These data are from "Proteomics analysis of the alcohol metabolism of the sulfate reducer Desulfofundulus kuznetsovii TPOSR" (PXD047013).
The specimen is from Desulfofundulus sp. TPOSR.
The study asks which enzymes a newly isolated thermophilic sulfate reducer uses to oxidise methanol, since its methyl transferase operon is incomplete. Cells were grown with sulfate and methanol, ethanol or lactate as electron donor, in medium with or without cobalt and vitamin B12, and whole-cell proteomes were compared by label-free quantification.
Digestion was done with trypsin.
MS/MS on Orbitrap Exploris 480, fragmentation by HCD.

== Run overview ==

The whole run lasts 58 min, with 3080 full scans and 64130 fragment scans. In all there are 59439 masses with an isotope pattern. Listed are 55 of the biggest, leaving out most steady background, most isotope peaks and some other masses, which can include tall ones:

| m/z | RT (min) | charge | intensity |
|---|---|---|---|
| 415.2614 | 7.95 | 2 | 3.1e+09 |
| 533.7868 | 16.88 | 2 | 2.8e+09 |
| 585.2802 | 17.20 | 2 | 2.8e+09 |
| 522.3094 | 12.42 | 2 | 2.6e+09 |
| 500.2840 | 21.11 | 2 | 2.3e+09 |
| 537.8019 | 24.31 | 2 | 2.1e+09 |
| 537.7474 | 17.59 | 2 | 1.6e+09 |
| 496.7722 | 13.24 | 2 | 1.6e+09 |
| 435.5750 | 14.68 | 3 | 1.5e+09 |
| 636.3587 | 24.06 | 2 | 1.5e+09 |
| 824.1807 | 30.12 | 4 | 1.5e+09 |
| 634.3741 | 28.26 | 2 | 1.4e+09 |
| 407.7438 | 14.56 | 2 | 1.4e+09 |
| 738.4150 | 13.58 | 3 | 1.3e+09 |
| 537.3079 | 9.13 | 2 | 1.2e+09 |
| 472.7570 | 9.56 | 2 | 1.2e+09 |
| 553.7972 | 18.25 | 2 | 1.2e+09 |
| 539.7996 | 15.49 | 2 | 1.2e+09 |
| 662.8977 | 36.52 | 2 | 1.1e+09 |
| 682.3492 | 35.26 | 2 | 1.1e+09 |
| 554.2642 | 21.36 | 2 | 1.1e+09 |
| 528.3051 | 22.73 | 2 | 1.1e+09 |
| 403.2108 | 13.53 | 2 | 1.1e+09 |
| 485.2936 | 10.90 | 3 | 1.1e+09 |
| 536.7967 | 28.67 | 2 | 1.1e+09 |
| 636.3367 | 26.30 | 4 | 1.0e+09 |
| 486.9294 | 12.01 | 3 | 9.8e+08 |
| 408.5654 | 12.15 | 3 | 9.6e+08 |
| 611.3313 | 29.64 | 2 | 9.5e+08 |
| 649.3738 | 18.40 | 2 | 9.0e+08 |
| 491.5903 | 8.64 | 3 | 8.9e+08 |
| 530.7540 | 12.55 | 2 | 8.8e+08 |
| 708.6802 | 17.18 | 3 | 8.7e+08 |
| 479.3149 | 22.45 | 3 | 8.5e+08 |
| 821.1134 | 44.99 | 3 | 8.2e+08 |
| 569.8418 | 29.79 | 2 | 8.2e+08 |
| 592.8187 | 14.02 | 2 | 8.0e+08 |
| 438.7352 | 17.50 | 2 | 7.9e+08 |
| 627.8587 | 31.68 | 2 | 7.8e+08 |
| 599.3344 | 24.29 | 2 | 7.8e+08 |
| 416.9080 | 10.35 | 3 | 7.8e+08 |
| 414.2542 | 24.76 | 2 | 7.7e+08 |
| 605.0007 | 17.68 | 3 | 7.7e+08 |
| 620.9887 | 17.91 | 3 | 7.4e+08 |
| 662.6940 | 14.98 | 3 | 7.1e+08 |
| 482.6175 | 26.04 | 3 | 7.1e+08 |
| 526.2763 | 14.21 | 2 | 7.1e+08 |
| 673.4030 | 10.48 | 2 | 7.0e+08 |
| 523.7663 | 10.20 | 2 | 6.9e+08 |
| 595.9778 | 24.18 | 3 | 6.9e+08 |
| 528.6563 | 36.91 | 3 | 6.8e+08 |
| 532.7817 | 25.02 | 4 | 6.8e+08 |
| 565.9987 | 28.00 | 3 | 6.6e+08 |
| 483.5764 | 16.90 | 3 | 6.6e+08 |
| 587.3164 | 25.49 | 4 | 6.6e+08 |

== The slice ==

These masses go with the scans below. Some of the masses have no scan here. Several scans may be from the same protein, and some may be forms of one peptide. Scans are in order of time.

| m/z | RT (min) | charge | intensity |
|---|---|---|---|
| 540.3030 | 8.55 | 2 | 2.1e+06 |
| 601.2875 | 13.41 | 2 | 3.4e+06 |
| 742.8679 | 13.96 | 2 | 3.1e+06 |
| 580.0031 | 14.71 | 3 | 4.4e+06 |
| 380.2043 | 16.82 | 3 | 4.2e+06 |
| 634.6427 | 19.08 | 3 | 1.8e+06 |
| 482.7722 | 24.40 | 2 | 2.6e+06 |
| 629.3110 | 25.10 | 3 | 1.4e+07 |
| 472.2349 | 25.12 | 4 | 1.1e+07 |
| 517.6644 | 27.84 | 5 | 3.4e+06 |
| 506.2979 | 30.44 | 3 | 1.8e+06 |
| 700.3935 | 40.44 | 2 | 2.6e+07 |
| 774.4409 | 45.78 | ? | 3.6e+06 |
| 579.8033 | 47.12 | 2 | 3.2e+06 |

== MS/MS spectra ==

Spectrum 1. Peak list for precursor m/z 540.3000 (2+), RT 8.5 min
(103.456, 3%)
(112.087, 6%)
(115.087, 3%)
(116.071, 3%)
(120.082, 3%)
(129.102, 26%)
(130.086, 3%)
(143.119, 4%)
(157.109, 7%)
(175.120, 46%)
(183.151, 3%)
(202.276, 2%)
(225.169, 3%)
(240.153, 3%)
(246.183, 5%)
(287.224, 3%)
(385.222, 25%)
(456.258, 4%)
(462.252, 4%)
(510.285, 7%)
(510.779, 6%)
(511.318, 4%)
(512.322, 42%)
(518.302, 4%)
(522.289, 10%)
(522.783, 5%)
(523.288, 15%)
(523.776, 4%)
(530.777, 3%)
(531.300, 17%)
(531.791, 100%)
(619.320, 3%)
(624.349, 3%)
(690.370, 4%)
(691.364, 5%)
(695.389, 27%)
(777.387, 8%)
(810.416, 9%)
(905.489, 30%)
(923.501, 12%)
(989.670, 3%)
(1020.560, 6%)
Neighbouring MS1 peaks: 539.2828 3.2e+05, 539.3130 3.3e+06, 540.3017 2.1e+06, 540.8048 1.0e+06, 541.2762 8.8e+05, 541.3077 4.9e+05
Explained peaks: {"y1": 175.120, "y5": 624.349, "y6": 695.389, "y7": 810.416, "y8": 923.501, "y8++": 462.252, "b3": 385.222, "b4": 456.258, "b5": 619.320, "b6": 690.370, "b7": 777.387, "b8": 905.489, "y1-H2O": 157.109, "p-H2O++": 531.300, "p-NH3++": 531.791, "R-NH3 immonium": 112.087}
Leading candidate: RLDAYASKR - fairly confident, 90%
Source protein: Uncharacterized protein family (UPF0175) (SAMN02745219_02624, A0A1M6JJN1, Desulfofundulus thermosubterraneus)

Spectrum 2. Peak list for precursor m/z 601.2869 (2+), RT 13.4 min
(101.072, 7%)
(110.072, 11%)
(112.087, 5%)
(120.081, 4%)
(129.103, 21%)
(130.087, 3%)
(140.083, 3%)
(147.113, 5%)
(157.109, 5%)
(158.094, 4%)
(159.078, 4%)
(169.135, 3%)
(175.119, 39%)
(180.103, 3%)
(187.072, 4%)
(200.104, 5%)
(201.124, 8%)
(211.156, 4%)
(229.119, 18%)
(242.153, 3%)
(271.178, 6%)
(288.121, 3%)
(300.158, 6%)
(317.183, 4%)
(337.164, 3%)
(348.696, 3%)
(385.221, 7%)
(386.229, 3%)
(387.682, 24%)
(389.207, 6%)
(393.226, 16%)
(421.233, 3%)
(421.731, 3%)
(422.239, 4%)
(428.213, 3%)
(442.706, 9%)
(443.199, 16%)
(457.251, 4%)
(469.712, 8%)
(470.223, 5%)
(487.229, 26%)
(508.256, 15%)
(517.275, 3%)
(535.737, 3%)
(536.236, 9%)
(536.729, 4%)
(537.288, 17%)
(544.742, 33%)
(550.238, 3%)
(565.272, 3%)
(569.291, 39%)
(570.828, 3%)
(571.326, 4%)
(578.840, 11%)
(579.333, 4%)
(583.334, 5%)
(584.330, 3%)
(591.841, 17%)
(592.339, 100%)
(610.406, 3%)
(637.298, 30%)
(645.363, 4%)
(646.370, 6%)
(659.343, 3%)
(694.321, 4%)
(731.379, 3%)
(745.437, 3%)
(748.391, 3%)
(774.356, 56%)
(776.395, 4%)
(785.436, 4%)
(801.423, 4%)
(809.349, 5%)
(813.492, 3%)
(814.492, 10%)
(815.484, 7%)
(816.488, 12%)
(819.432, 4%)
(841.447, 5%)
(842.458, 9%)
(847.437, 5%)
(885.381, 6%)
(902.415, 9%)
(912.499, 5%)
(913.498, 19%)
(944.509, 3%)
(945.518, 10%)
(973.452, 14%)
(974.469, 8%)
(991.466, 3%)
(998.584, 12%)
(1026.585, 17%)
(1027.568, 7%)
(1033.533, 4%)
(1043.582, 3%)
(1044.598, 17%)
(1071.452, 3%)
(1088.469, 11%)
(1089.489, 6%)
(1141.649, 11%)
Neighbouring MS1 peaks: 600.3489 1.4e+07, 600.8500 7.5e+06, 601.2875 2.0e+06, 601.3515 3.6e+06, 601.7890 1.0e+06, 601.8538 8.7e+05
Explained peaks: {"y1": 175.119, "y3": 393.226, "y4": 508.256, "y5": 637.298, "y6": 774.356, "y6++": 387.682, "y7": 902.415, "y8": 973.452, "y8++": 487.229, "y9": 1088.469, "y9++": 544.742, "b2": 229.119, "b3": 300.158, "b4": 428.213, "b5": 565.272, "b6": 694.321, "b7": 809.349, "y1-H2O": 157.109, "y1-NH3": 158.094, "y7-NH3": 885.381, "y7-H2O++": 442.706, "y7-NH3++": 443.199, "y9-NH3": 1071.452, "y9-H2O++": 535.737, "y9-NH3++": 536.236, "a2": 201.124, "int DA-CO": 159.078, "int DA": 187.072, "int AQ": 200.104, "int AQH": 337.164, "Q immonium": 101.072, "H immonium": 110.072, "R-NH3 immonium": 112.087, "F immonium": 120.081}
Leading candidate: IDAQHEDAFR - confident, 99%
Source protein: UPF0237 protein SAMN02745219_00113 (SAMN02745219_00113, A0A1M6AEG9, Desulfofundulus thermosubterraneus)

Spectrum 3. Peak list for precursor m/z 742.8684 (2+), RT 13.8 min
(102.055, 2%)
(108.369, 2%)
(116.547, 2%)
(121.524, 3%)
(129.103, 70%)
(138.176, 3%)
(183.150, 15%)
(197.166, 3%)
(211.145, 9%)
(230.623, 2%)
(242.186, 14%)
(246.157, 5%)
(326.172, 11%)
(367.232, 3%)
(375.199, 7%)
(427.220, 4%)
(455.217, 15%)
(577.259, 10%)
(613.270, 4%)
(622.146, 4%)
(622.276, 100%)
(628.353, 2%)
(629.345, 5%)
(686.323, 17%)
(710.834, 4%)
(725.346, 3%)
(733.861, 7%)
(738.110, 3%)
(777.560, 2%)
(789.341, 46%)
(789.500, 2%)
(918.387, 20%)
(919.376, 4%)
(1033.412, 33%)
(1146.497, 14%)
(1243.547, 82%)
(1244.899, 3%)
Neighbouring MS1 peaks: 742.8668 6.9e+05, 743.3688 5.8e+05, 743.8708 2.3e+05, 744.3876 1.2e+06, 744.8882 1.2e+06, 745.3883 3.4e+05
Explained peaks: {"y2": 246.157, "y3": 375.199, "y5": 577.259, "y7": 789.341, "y8": 918.387, "y9": 1033.412, "y10": 1146.497, "y11": 1243.547, "y11++": 622.276, "y12++": 686.323, "b2": 242.186, "y11-H2O++": 613.270, "p-H2O++": 733.861, "int PL-CO": 183.150, "int PL": 211.145, "int PLD": 326.172, "int PLDE": 455.217, "E immonium": 102.055}
Leading candidate: LKPLDEPDSDEAR - confident, 99%
Source protein: Uncharacterized protein (SAMN02745219_02674, A0A1M6JQX4, Desulfofundulus thermosubterraneus)

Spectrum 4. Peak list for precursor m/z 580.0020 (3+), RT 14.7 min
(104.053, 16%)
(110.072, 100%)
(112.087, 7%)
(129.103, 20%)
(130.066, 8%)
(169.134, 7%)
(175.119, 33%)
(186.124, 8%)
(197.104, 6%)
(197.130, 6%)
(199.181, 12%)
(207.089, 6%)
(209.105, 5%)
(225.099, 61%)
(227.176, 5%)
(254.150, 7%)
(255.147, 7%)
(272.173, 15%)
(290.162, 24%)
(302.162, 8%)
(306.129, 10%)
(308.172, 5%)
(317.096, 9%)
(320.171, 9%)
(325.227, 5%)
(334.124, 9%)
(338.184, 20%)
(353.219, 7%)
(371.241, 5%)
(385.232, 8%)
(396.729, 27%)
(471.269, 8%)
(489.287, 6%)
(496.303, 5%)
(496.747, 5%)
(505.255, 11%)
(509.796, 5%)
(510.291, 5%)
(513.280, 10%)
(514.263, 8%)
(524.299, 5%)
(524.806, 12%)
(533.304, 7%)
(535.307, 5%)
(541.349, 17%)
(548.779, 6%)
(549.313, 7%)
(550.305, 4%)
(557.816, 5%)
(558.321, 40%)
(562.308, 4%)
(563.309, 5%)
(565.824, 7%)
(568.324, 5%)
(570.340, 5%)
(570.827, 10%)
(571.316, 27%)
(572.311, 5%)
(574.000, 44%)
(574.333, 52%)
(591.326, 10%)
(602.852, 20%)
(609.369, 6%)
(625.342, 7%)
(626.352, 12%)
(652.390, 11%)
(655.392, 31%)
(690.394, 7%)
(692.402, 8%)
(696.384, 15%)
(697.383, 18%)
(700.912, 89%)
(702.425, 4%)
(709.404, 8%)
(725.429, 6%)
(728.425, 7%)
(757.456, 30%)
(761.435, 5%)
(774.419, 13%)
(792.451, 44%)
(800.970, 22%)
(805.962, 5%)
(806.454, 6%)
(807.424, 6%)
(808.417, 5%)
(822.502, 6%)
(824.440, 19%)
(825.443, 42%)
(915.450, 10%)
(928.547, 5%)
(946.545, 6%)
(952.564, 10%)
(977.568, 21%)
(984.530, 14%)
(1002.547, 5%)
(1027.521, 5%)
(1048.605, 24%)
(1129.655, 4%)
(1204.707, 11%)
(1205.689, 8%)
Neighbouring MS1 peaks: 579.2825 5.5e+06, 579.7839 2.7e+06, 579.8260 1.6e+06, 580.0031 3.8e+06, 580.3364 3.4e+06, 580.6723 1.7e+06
Explained peaks: no assignments
Leading candidate: unidentified

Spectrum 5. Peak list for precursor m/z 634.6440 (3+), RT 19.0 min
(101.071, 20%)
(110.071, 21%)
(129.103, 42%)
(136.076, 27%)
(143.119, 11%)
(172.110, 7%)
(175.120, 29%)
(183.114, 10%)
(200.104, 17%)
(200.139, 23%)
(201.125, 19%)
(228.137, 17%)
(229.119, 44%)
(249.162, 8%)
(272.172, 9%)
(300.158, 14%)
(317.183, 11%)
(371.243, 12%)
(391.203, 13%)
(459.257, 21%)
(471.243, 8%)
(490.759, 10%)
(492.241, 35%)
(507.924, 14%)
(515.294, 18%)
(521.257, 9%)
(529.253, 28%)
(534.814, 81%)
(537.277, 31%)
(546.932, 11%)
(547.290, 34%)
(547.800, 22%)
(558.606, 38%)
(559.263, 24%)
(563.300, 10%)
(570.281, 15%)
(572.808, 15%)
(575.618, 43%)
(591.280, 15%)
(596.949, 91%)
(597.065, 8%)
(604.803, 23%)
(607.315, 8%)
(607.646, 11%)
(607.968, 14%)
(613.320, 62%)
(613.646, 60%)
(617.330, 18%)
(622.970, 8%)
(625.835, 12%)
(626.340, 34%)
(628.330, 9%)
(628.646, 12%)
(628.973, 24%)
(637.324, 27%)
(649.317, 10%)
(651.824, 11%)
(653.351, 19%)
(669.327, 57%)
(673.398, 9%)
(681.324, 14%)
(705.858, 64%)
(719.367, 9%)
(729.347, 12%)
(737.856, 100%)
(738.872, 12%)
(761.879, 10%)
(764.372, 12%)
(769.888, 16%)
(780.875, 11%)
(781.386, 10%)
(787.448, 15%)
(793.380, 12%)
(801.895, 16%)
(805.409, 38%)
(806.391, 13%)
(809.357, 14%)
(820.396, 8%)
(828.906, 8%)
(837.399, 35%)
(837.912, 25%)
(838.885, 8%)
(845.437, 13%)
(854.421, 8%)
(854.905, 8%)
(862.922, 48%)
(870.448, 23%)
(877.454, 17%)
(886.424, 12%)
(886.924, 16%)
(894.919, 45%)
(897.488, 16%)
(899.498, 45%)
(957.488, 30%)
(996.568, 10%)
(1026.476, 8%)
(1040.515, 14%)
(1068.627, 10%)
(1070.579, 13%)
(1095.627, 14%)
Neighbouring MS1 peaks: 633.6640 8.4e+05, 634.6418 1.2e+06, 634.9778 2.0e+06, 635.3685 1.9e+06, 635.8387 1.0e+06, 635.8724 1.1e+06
Relative to scan 2, the neutral mass is about 700.35 Da heavier. The peaks in common include that scan's b2, b3 and b7. Moved by the same mass, divided by the ion's charge: scan 2's y6++ to 737.856 (y11++ here), y8++ to 837.399 (y13++ here), y9++ to 894.919 (y14++ here).
Explained peaks: {"y5": 719.367, "y8++": 547.290, "y9++": 604.803, "y10++": 669.327, "y11++": 737.856, "y12++": 801.895, "y13++": 837.399, "y13+++": 558.606, "y14++": 894.919, "y14+++": 596.949, "b2": 229.119, "b3": 300.158, "b7": 809.357, "y8-CH4SO++": 515.294, "y9-CH4SO++": 572.808, "y10-CH4SO++": 637.324, "y11-CH4SO++": 705.858, "y11-NH3++": 729.347, "y12-CH4SO++": 769.888, "y12-NH3++": 793.380, "y13-CH4SO++": 805.409, "y14-CH4SO++": 862.922, "a2": 201.125, "p-H2O+++": 628.646, "p-NH3+++": 628.973, "Q immonium": 101.071, "H immonium": 110.071}
Leading candidate: IDAQHEDAFRFM(+15.99)HRI - confident, 99%
Source protein: UPF0237 protein SAMN02745219_00113 (SAMN02745219_00113, A0A1M6AEG9, Desulfofundulus thermosubterraneus)

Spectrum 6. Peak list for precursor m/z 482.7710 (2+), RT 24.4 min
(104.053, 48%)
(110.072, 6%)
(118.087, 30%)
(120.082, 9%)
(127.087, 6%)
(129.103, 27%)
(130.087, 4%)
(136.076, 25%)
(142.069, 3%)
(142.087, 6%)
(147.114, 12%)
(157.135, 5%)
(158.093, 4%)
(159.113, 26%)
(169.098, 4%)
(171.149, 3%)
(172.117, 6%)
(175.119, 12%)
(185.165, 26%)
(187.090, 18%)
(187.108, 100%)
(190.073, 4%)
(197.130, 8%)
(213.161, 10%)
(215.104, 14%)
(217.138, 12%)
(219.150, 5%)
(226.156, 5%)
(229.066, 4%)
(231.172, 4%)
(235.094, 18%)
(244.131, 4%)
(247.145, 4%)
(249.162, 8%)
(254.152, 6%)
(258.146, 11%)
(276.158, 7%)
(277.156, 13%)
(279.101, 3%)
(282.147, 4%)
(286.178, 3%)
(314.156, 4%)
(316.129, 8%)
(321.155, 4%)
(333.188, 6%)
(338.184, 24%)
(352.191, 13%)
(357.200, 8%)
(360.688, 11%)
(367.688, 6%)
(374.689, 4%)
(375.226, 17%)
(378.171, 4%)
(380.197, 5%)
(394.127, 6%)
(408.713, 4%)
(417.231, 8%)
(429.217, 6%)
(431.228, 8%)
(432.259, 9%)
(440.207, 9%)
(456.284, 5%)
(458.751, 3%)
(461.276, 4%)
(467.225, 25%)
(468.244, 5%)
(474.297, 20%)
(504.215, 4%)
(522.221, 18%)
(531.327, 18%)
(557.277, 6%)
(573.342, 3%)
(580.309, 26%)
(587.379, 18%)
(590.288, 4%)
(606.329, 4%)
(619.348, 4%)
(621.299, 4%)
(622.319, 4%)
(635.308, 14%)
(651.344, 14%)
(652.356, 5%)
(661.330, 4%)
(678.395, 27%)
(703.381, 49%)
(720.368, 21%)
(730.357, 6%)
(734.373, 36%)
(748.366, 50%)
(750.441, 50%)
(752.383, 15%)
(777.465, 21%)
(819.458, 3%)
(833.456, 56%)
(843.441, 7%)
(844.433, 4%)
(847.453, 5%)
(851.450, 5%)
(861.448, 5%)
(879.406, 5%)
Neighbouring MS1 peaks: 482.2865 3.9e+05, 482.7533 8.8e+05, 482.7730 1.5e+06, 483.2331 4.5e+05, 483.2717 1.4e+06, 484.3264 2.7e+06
Explained peaks: {"y1": 147.114, "y2": 276.158, "y3": 375.226, "y4": 474.297, "y5": 587.379, "y6": 750.441, "b2": 215.104, "b3": 378.171, "y1-H2O": 129.103, "y1-NH3": 130.087, "y2-H2O": 258.146, "y4-H2O": 456.284, "a2": 187.108, "Y immonium": 136.076}
Leading candidate: DVYLVVEK - confident, 99%
Source protein: Uncharacterized protein (SAMN02745219_02674, A0A1M6JQX4, Desulfofundulus thermosubterraneus)

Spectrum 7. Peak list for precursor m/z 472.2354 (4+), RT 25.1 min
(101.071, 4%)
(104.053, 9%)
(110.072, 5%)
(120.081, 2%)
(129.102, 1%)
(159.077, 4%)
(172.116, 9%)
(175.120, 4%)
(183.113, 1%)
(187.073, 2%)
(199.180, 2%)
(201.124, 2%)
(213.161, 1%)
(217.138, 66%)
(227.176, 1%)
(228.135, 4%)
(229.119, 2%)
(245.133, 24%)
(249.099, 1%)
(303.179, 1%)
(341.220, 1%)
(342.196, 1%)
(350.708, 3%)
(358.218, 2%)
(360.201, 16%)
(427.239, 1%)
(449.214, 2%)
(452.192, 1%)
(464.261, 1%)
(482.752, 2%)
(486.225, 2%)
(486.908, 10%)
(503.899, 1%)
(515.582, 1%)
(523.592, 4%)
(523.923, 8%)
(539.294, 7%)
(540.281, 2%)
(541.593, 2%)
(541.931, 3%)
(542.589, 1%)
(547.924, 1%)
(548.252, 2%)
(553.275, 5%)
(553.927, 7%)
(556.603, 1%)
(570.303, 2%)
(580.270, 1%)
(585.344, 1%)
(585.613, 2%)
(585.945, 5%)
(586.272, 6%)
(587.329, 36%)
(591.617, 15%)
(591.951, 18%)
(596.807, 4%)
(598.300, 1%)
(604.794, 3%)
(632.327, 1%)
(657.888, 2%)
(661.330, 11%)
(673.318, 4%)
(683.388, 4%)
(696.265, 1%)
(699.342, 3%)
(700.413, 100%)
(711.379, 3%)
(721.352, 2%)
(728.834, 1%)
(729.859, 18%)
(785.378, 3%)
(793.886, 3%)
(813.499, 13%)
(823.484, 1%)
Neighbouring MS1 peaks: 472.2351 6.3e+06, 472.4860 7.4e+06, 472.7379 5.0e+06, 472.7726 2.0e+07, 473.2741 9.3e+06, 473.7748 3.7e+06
Against scan 5, the neutral mass is about 16.00 Da lighter. The peaks in common include that scan's b2. Moved by the same mass, divided by the ion's charge: scan 5's y8++ to 539.294, y9++ to 596.807, y10++ to 661.330, y11++ to 729.859, y12++ to 793.886.
Explained peaks: {"y8++": 539.294, "y9++": 596.807, "y10++": 661.330, "y11++": 729.859, "y11+++": 486.908, "y12++": 793.886, "y13+++": 553.275, "y14+++": 591.617, "b2": 229.119, "b14+++": 585.613, "y11-NH3++": 721.352, "y12-NH3++": 785.378, "b5-NH3": 548.252, "a2": 201.124, "int DAQH": 452.192, "Q immonium": 101.071, "M immonium": 104.053, "H immonium": 110.072, "F immonium": 120.081, "y14+++ 13C": 591.951}
Leading candidate: IDAQHEDAFRFMHRI - confident, 99%
Source protein: UPF0237 protein SAMN02745219_00113 (SAMN02745219_00113, A0A1M6AEG9, Desulfofundulus thermosubterraneus)
Likely interfering peptide: MILNIGQR [z=2] - y1 175.120, b2 245.133, y2 303.179, b3 358.218, y3 360.201, b5 585.344, y5 587.329, y6 700.413, y7 813.499

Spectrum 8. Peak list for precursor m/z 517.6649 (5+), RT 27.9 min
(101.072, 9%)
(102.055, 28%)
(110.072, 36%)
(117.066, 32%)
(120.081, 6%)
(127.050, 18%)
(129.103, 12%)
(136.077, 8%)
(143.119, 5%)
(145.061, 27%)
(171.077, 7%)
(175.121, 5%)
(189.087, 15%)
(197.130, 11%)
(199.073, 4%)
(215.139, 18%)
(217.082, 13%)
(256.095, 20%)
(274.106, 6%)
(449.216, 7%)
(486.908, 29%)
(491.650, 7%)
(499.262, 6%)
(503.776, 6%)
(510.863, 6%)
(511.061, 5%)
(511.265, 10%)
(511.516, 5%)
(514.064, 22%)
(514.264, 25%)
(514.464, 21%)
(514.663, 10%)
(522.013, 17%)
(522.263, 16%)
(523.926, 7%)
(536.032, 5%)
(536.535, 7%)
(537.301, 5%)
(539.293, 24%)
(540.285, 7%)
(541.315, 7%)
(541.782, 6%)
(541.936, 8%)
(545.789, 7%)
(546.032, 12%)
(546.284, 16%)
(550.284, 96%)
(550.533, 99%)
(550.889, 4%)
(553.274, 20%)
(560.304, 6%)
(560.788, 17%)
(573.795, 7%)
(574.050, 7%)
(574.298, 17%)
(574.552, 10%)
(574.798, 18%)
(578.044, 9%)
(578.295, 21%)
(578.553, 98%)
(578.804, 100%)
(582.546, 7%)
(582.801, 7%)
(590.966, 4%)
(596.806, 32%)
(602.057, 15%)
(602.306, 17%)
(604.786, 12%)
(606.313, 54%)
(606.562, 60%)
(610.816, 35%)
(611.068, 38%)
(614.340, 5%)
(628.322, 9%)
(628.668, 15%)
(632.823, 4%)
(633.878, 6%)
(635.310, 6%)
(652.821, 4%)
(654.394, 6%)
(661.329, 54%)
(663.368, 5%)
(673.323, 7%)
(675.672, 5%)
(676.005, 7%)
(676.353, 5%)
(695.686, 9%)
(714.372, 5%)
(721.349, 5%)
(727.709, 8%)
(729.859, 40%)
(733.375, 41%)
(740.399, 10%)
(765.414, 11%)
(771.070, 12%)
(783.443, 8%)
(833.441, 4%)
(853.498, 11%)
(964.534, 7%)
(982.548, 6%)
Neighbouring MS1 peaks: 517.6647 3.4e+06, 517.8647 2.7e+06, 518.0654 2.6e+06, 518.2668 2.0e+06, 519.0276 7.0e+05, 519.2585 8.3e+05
Relative to scan 7, the neutral mass is about 698.38 Da heavier. Recurring here: that scan's y8++, y9++, y10++, y11++, y11+++ and y13+++.
Explained peaks: {"y7++": 503.776, "y8++": 539.293, "y9++": 596.806, "y10++": 661.329, "y11++": 729.859, "y11+++": 486.908, "y13+++": 553.274, "y17+++": 714.372, "y18+++": 733.375, "y19+++": 771.070, "b2": 145.061, "b3": 274.106, "y10-NH3++": 652.821, "y11-NH3++": 721.349, "b2-H2O": 127.050, "b3-H2O": 256.095, "a2": 117.066, "p-H2O^5": 514.064, "p-NH3^5": 514.264, "Q immonium": 101.072, "E immonium": 102.055, "H immonium": 110.072, "F immonium": 120.081, "p-NH3^5 13C": 514.464, "p-NH3^5 13C2": 514.663}
Leading candidate: GSELGVRIDAQHEDAFRFMHRI - fairly confident, 90%
Source protein: UPF0237 protein SAMN02745219_00113 (SAMN02745219_00113, A0A1M6AEG9, Desulfofundulus thermosubterraneus)

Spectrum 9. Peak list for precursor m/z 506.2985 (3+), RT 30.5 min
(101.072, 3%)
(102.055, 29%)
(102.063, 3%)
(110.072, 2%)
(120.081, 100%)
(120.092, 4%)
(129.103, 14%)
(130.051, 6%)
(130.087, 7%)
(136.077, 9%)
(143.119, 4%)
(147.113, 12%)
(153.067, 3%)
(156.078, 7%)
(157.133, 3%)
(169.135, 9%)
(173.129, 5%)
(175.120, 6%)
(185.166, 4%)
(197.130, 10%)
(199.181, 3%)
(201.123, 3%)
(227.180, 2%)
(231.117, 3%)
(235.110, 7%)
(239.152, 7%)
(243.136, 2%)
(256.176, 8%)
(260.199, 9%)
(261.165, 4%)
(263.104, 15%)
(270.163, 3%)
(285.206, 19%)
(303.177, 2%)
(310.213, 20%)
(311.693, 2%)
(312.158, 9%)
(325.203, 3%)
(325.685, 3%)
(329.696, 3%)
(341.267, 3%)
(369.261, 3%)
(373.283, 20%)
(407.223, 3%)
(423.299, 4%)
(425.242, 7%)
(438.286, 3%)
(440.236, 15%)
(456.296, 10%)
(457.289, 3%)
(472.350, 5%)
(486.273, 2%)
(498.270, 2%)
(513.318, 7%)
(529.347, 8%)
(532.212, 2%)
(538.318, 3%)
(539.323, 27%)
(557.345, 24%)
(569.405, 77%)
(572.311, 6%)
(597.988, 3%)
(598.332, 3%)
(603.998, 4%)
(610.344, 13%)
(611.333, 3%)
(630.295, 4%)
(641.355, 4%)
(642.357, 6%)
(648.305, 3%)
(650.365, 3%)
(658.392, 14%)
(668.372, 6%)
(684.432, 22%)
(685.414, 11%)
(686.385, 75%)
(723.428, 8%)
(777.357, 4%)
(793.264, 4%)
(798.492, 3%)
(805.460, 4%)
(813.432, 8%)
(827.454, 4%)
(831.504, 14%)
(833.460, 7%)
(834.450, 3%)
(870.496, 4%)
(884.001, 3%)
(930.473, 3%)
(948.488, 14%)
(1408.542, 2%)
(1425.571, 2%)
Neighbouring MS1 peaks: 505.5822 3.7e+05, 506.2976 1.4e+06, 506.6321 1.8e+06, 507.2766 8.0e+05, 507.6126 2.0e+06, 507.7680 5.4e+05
Explained peaks: {"y1": 147.113, "y2": 260.199, "y3": 373.283, "y4": 472.350, "y5": 569.405, "y5++": 285.206, "y6": 684.432, "y7": 831.504, "b2": 256.176, "b3": 369.261, "b4": 456.296, "b5": 557.345, "b6": 686.385, "b7": 833.460, "b8": 948.488, "y1-H2O": 129.103, "y1-NH3": 130.087, "b2-NH3": 239.152, "b4-H2O": 438.286, "b5-H2O": 539.323, "b6-H2O": 668.372, "b8-H2O": 930.473, "a3": 341.267, "a5": 529.347, "a6": 658.392, "a7": 805.460, "int PV-CO": 169.135, "int IS-CO": 173.129, "int PV": 197.130, "int IS": 201.123, "int FD-CO": 235.110, "int FD": 263.104, "int PVL": 310.213, "int DPV": 312.158, "int PVLL": 423.299, "int DPVL": 425.242, "E immonium": 102.055, "F immonium": 120.081}
Leading candidate: VRISTEFDPVLLK - confident, 99%
Source protein: Uncharacterized protein family (UPF0175) (SAMN02745219_02624, A0A1M6JJN1, Desulfofundulus thermosubterraneus)

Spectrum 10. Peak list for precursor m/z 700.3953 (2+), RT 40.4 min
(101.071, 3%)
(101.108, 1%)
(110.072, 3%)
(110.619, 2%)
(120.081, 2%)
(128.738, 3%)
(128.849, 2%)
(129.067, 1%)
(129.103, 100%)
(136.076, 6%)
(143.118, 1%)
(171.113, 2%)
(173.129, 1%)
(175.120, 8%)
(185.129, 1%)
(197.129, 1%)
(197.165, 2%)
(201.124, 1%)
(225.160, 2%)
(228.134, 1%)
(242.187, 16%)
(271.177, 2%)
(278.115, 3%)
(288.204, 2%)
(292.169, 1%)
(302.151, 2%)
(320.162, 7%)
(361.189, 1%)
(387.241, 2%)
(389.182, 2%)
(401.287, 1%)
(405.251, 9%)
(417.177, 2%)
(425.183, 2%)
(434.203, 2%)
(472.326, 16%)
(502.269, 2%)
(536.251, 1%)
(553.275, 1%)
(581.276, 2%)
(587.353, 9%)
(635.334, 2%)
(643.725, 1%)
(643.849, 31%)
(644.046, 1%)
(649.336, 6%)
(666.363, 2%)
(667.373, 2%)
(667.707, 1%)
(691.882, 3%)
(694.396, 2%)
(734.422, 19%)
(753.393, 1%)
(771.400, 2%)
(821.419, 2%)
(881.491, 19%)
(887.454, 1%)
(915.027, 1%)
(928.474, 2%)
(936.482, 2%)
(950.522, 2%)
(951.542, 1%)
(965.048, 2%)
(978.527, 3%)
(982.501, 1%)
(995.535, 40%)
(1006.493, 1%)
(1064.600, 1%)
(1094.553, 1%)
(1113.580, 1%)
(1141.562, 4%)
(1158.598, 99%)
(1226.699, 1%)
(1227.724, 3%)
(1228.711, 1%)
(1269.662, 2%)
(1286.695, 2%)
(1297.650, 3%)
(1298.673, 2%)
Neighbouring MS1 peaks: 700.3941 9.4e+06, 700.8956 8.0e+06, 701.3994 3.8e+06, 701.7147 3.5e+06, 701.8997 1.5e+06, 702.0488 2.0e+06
Explained peaks: {"y1": 175.120, "y2": 288.204, "y3": 401.287, "y4": 472.326, "y5": 587.353, "y6": 734.422, "y7": 881.491, "y8": 995.535, "y9": 1158.598, "y10": 1286.695, "y10++": 643.849, "b2": 242.187, "b3": 405.251, "b5": 666.363, "y2-NH3": 271.177, "y9-NH3": 1141.562, "y10-NH3": 1269.662, "y10-NH3++": 635.334, "b2-NH3": 225.160, "b3-H2O": 387.241, "b4-NH3": 502.269, "b5-NH3": 649.336, "p-NH3++": 691.882, "int AL": 185.129, "int YN": 278.115, "int KY": 292.169, "int YNF": 425.183, "int KYNF": 553.275, "K immonium": 101.108, "F immonium": 120.081, "Y immonium": 136.076}
Leading candidate: IKYNFFDALLR - confident, 99%
Source protein: Amino acid/amide ABC transporter ATP-binding protein 1, HAAT family (SAMN02745219_00934, A0A1M6DJ54, Desulfofundulus thermosubterraneus)

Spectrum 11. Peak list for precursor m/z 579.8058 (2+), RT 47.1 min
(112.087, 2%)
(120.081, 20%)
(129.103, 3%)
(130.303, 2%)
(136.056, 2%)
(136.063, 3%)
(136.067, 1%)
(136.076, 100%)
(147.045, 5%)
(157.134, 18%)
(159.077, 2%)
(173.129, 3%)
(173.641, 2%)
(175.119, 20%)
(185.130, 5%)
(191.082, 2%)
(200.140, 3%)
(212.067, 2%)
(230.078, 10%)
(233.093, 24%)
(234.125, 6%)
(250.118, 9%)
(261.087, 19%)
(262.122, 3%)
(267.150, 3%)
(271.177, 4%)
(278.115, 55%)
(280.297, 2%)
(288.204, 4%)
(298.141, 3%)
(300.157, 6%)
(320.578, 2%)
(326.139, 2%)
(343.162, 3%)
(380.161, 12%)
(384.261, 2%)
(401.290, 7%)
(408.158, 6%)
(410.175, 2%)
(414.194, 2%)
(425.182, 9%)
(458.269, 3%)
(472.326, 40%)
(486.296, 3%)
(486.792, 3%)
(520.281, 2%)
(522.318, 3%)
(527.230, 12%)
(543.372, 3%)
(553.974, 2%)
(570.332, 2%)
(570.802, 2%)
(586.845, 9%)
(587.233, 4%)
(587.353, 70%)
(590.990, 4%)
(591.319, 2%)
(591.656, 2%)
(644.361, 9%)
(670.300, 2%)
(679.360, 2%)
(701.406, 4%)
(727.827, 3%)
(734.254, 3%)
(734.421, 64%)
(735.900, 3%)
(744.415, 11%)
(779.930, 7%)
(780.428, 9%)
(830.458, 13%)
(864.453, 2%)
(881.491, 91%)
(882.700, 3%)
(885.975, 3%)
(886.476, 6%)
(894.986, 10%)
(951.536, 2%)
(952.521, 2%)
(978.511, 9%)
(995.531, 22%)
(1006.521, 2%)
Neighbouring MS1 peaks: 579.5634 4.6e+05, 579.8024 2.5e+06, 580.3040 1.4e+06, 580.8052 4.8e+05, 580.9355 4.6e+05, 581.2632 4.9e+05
Relative to scan 10, the neutral mass is about 241.18 Da lighter. Shared peaks include that scan's y1, y2, y3, y4, y5, y6, y7 and y8. Shifted by that mass: scan 10's b5 to 425.182 (b3 here).
Explained peaks: {"y1": 175.119, "y2": 288.204, "y3": 401.290, "y4": 472.326, "y5": 587.353, "y6": 734.421, "y7": 881.491, "y8": 995.531, "b2": 278.115, "b3": 425.182, "y2-NH3": 271.177, "y3-NH3": 384.261, "y8-NH3": 978.511, "b2-NH3": 261.087, "b3-NH3": 408.158, "a2": 250.118, "p-H2O++": 570.802, "int AL-CO": 157.134, "int AL": 185.130, "int NF-CO": 234.125, "int NF": 262.122, "int DAL": 300.157, "int FFD": 410.175, "R-NH3 immonium": 112.087, "F immonium": 120.081, "Y immonium": 136.076}
Leading candidate: YNFFDALLR - confident, 99%
Source protein: Amino acid/amide ABC transporter ATP-binding protein 1, HAAT family (SAMN02745219_00934, A0A1M6DJ54, Desulfofundulus thermosubterraneus)

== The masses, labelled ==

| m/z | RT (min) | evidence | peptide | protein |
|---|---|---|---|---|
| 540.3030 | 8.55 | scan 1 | RLDAYASKR | Uncharacterized protein family (UPF0175) (A0A1M6JJN1) |
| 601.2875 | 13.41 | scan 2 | IDAQHEDAFR | UPF0237 protein SAMN02745219_00113 (A0A1M6AEG9) |
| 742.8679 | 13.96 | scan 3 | LKPLDEPDSDEAR | Uncharacterized protein (A0A1M6JQX4) |
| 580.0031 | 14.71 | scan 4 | not assigned | - |
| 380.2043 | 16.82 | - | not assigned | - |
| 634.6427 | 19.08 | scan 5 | IDAQHEDAFRFM(+15.99)HRI | UPF0237 protein SAMN02745219_00113 (A0A1M6AEG9) |
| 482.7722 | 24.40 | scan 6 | DVYLVVEK | Uncharacterized protein (A0A1M6JQX4) |
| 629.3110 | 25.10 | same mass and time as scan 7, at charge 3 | IDAQHEDAFRFMHRI | UPF0237 protein SAMN02745219_00113 (A0A1M6AEG9) |
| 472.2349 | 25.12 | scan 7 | IDAQHEDAFRFMHRI | UPF0237 protein SAMN02745219_00113 (A0A1M6AEG9) |
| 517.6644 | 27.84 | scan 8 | GSELGVRIDAQHEDAFRFMHRI | UPF0237 protein SAMN02745219_00113 (A0A1M6AEG9) |
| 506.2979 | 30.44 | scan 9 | VRISTEFDPVLLK | Uncharacterized protein family (UPF0175) (A0A1M6JJN1) |
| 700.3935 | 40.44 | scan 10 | IKYNFFDALLR | Amino acid/amide ABC transporter ATP-binding protein 1, HAAT family (A0A1M6DJ54) |
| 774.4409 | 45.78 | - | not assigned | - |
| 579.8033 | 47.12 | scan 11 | YNFFDALLR | Amino acid/amide ABC transporter ATP-binding protein 1, HAAT family (A0A1M6DJ54) |

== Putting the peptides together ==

- Scans 1 and 9: 2 peptides of Uncharacterized protein family (UPF0175) (SAMN02745219_02624, A0A1M6JJN1, Desulfofundulus thermosubterraneus). These scans cover residues 5-26 of its 109 residues.
- Scans 2, 5, 7 and 8: 3 peptides of UPF0237 protein SAMN02745219_00113 (SAMN02745219_00113, A0A1M6AEG9, Desulfofundulus thermosubterraneus). These scans cover residues 76-97 of its 97 residues.
- Scans 3 and 6: 2 peptides of Uncharacterized protein (SAMN02745219_02674, A0A1M6JQX4, Desulfofundulus thermosubterraneus). These scans cover residues 38-45 and 62-74 of its 94 residues.
- Scans 10 and 11: 2 peptides of Amino acid/amide ABC transporter ATP-binding protein 1, HAAT family (SAMN02745219_00934, A0A1M6DJ54, Desulfofundulus thermosubterraneus). These scans cover residues 107-117 of its 257 residues.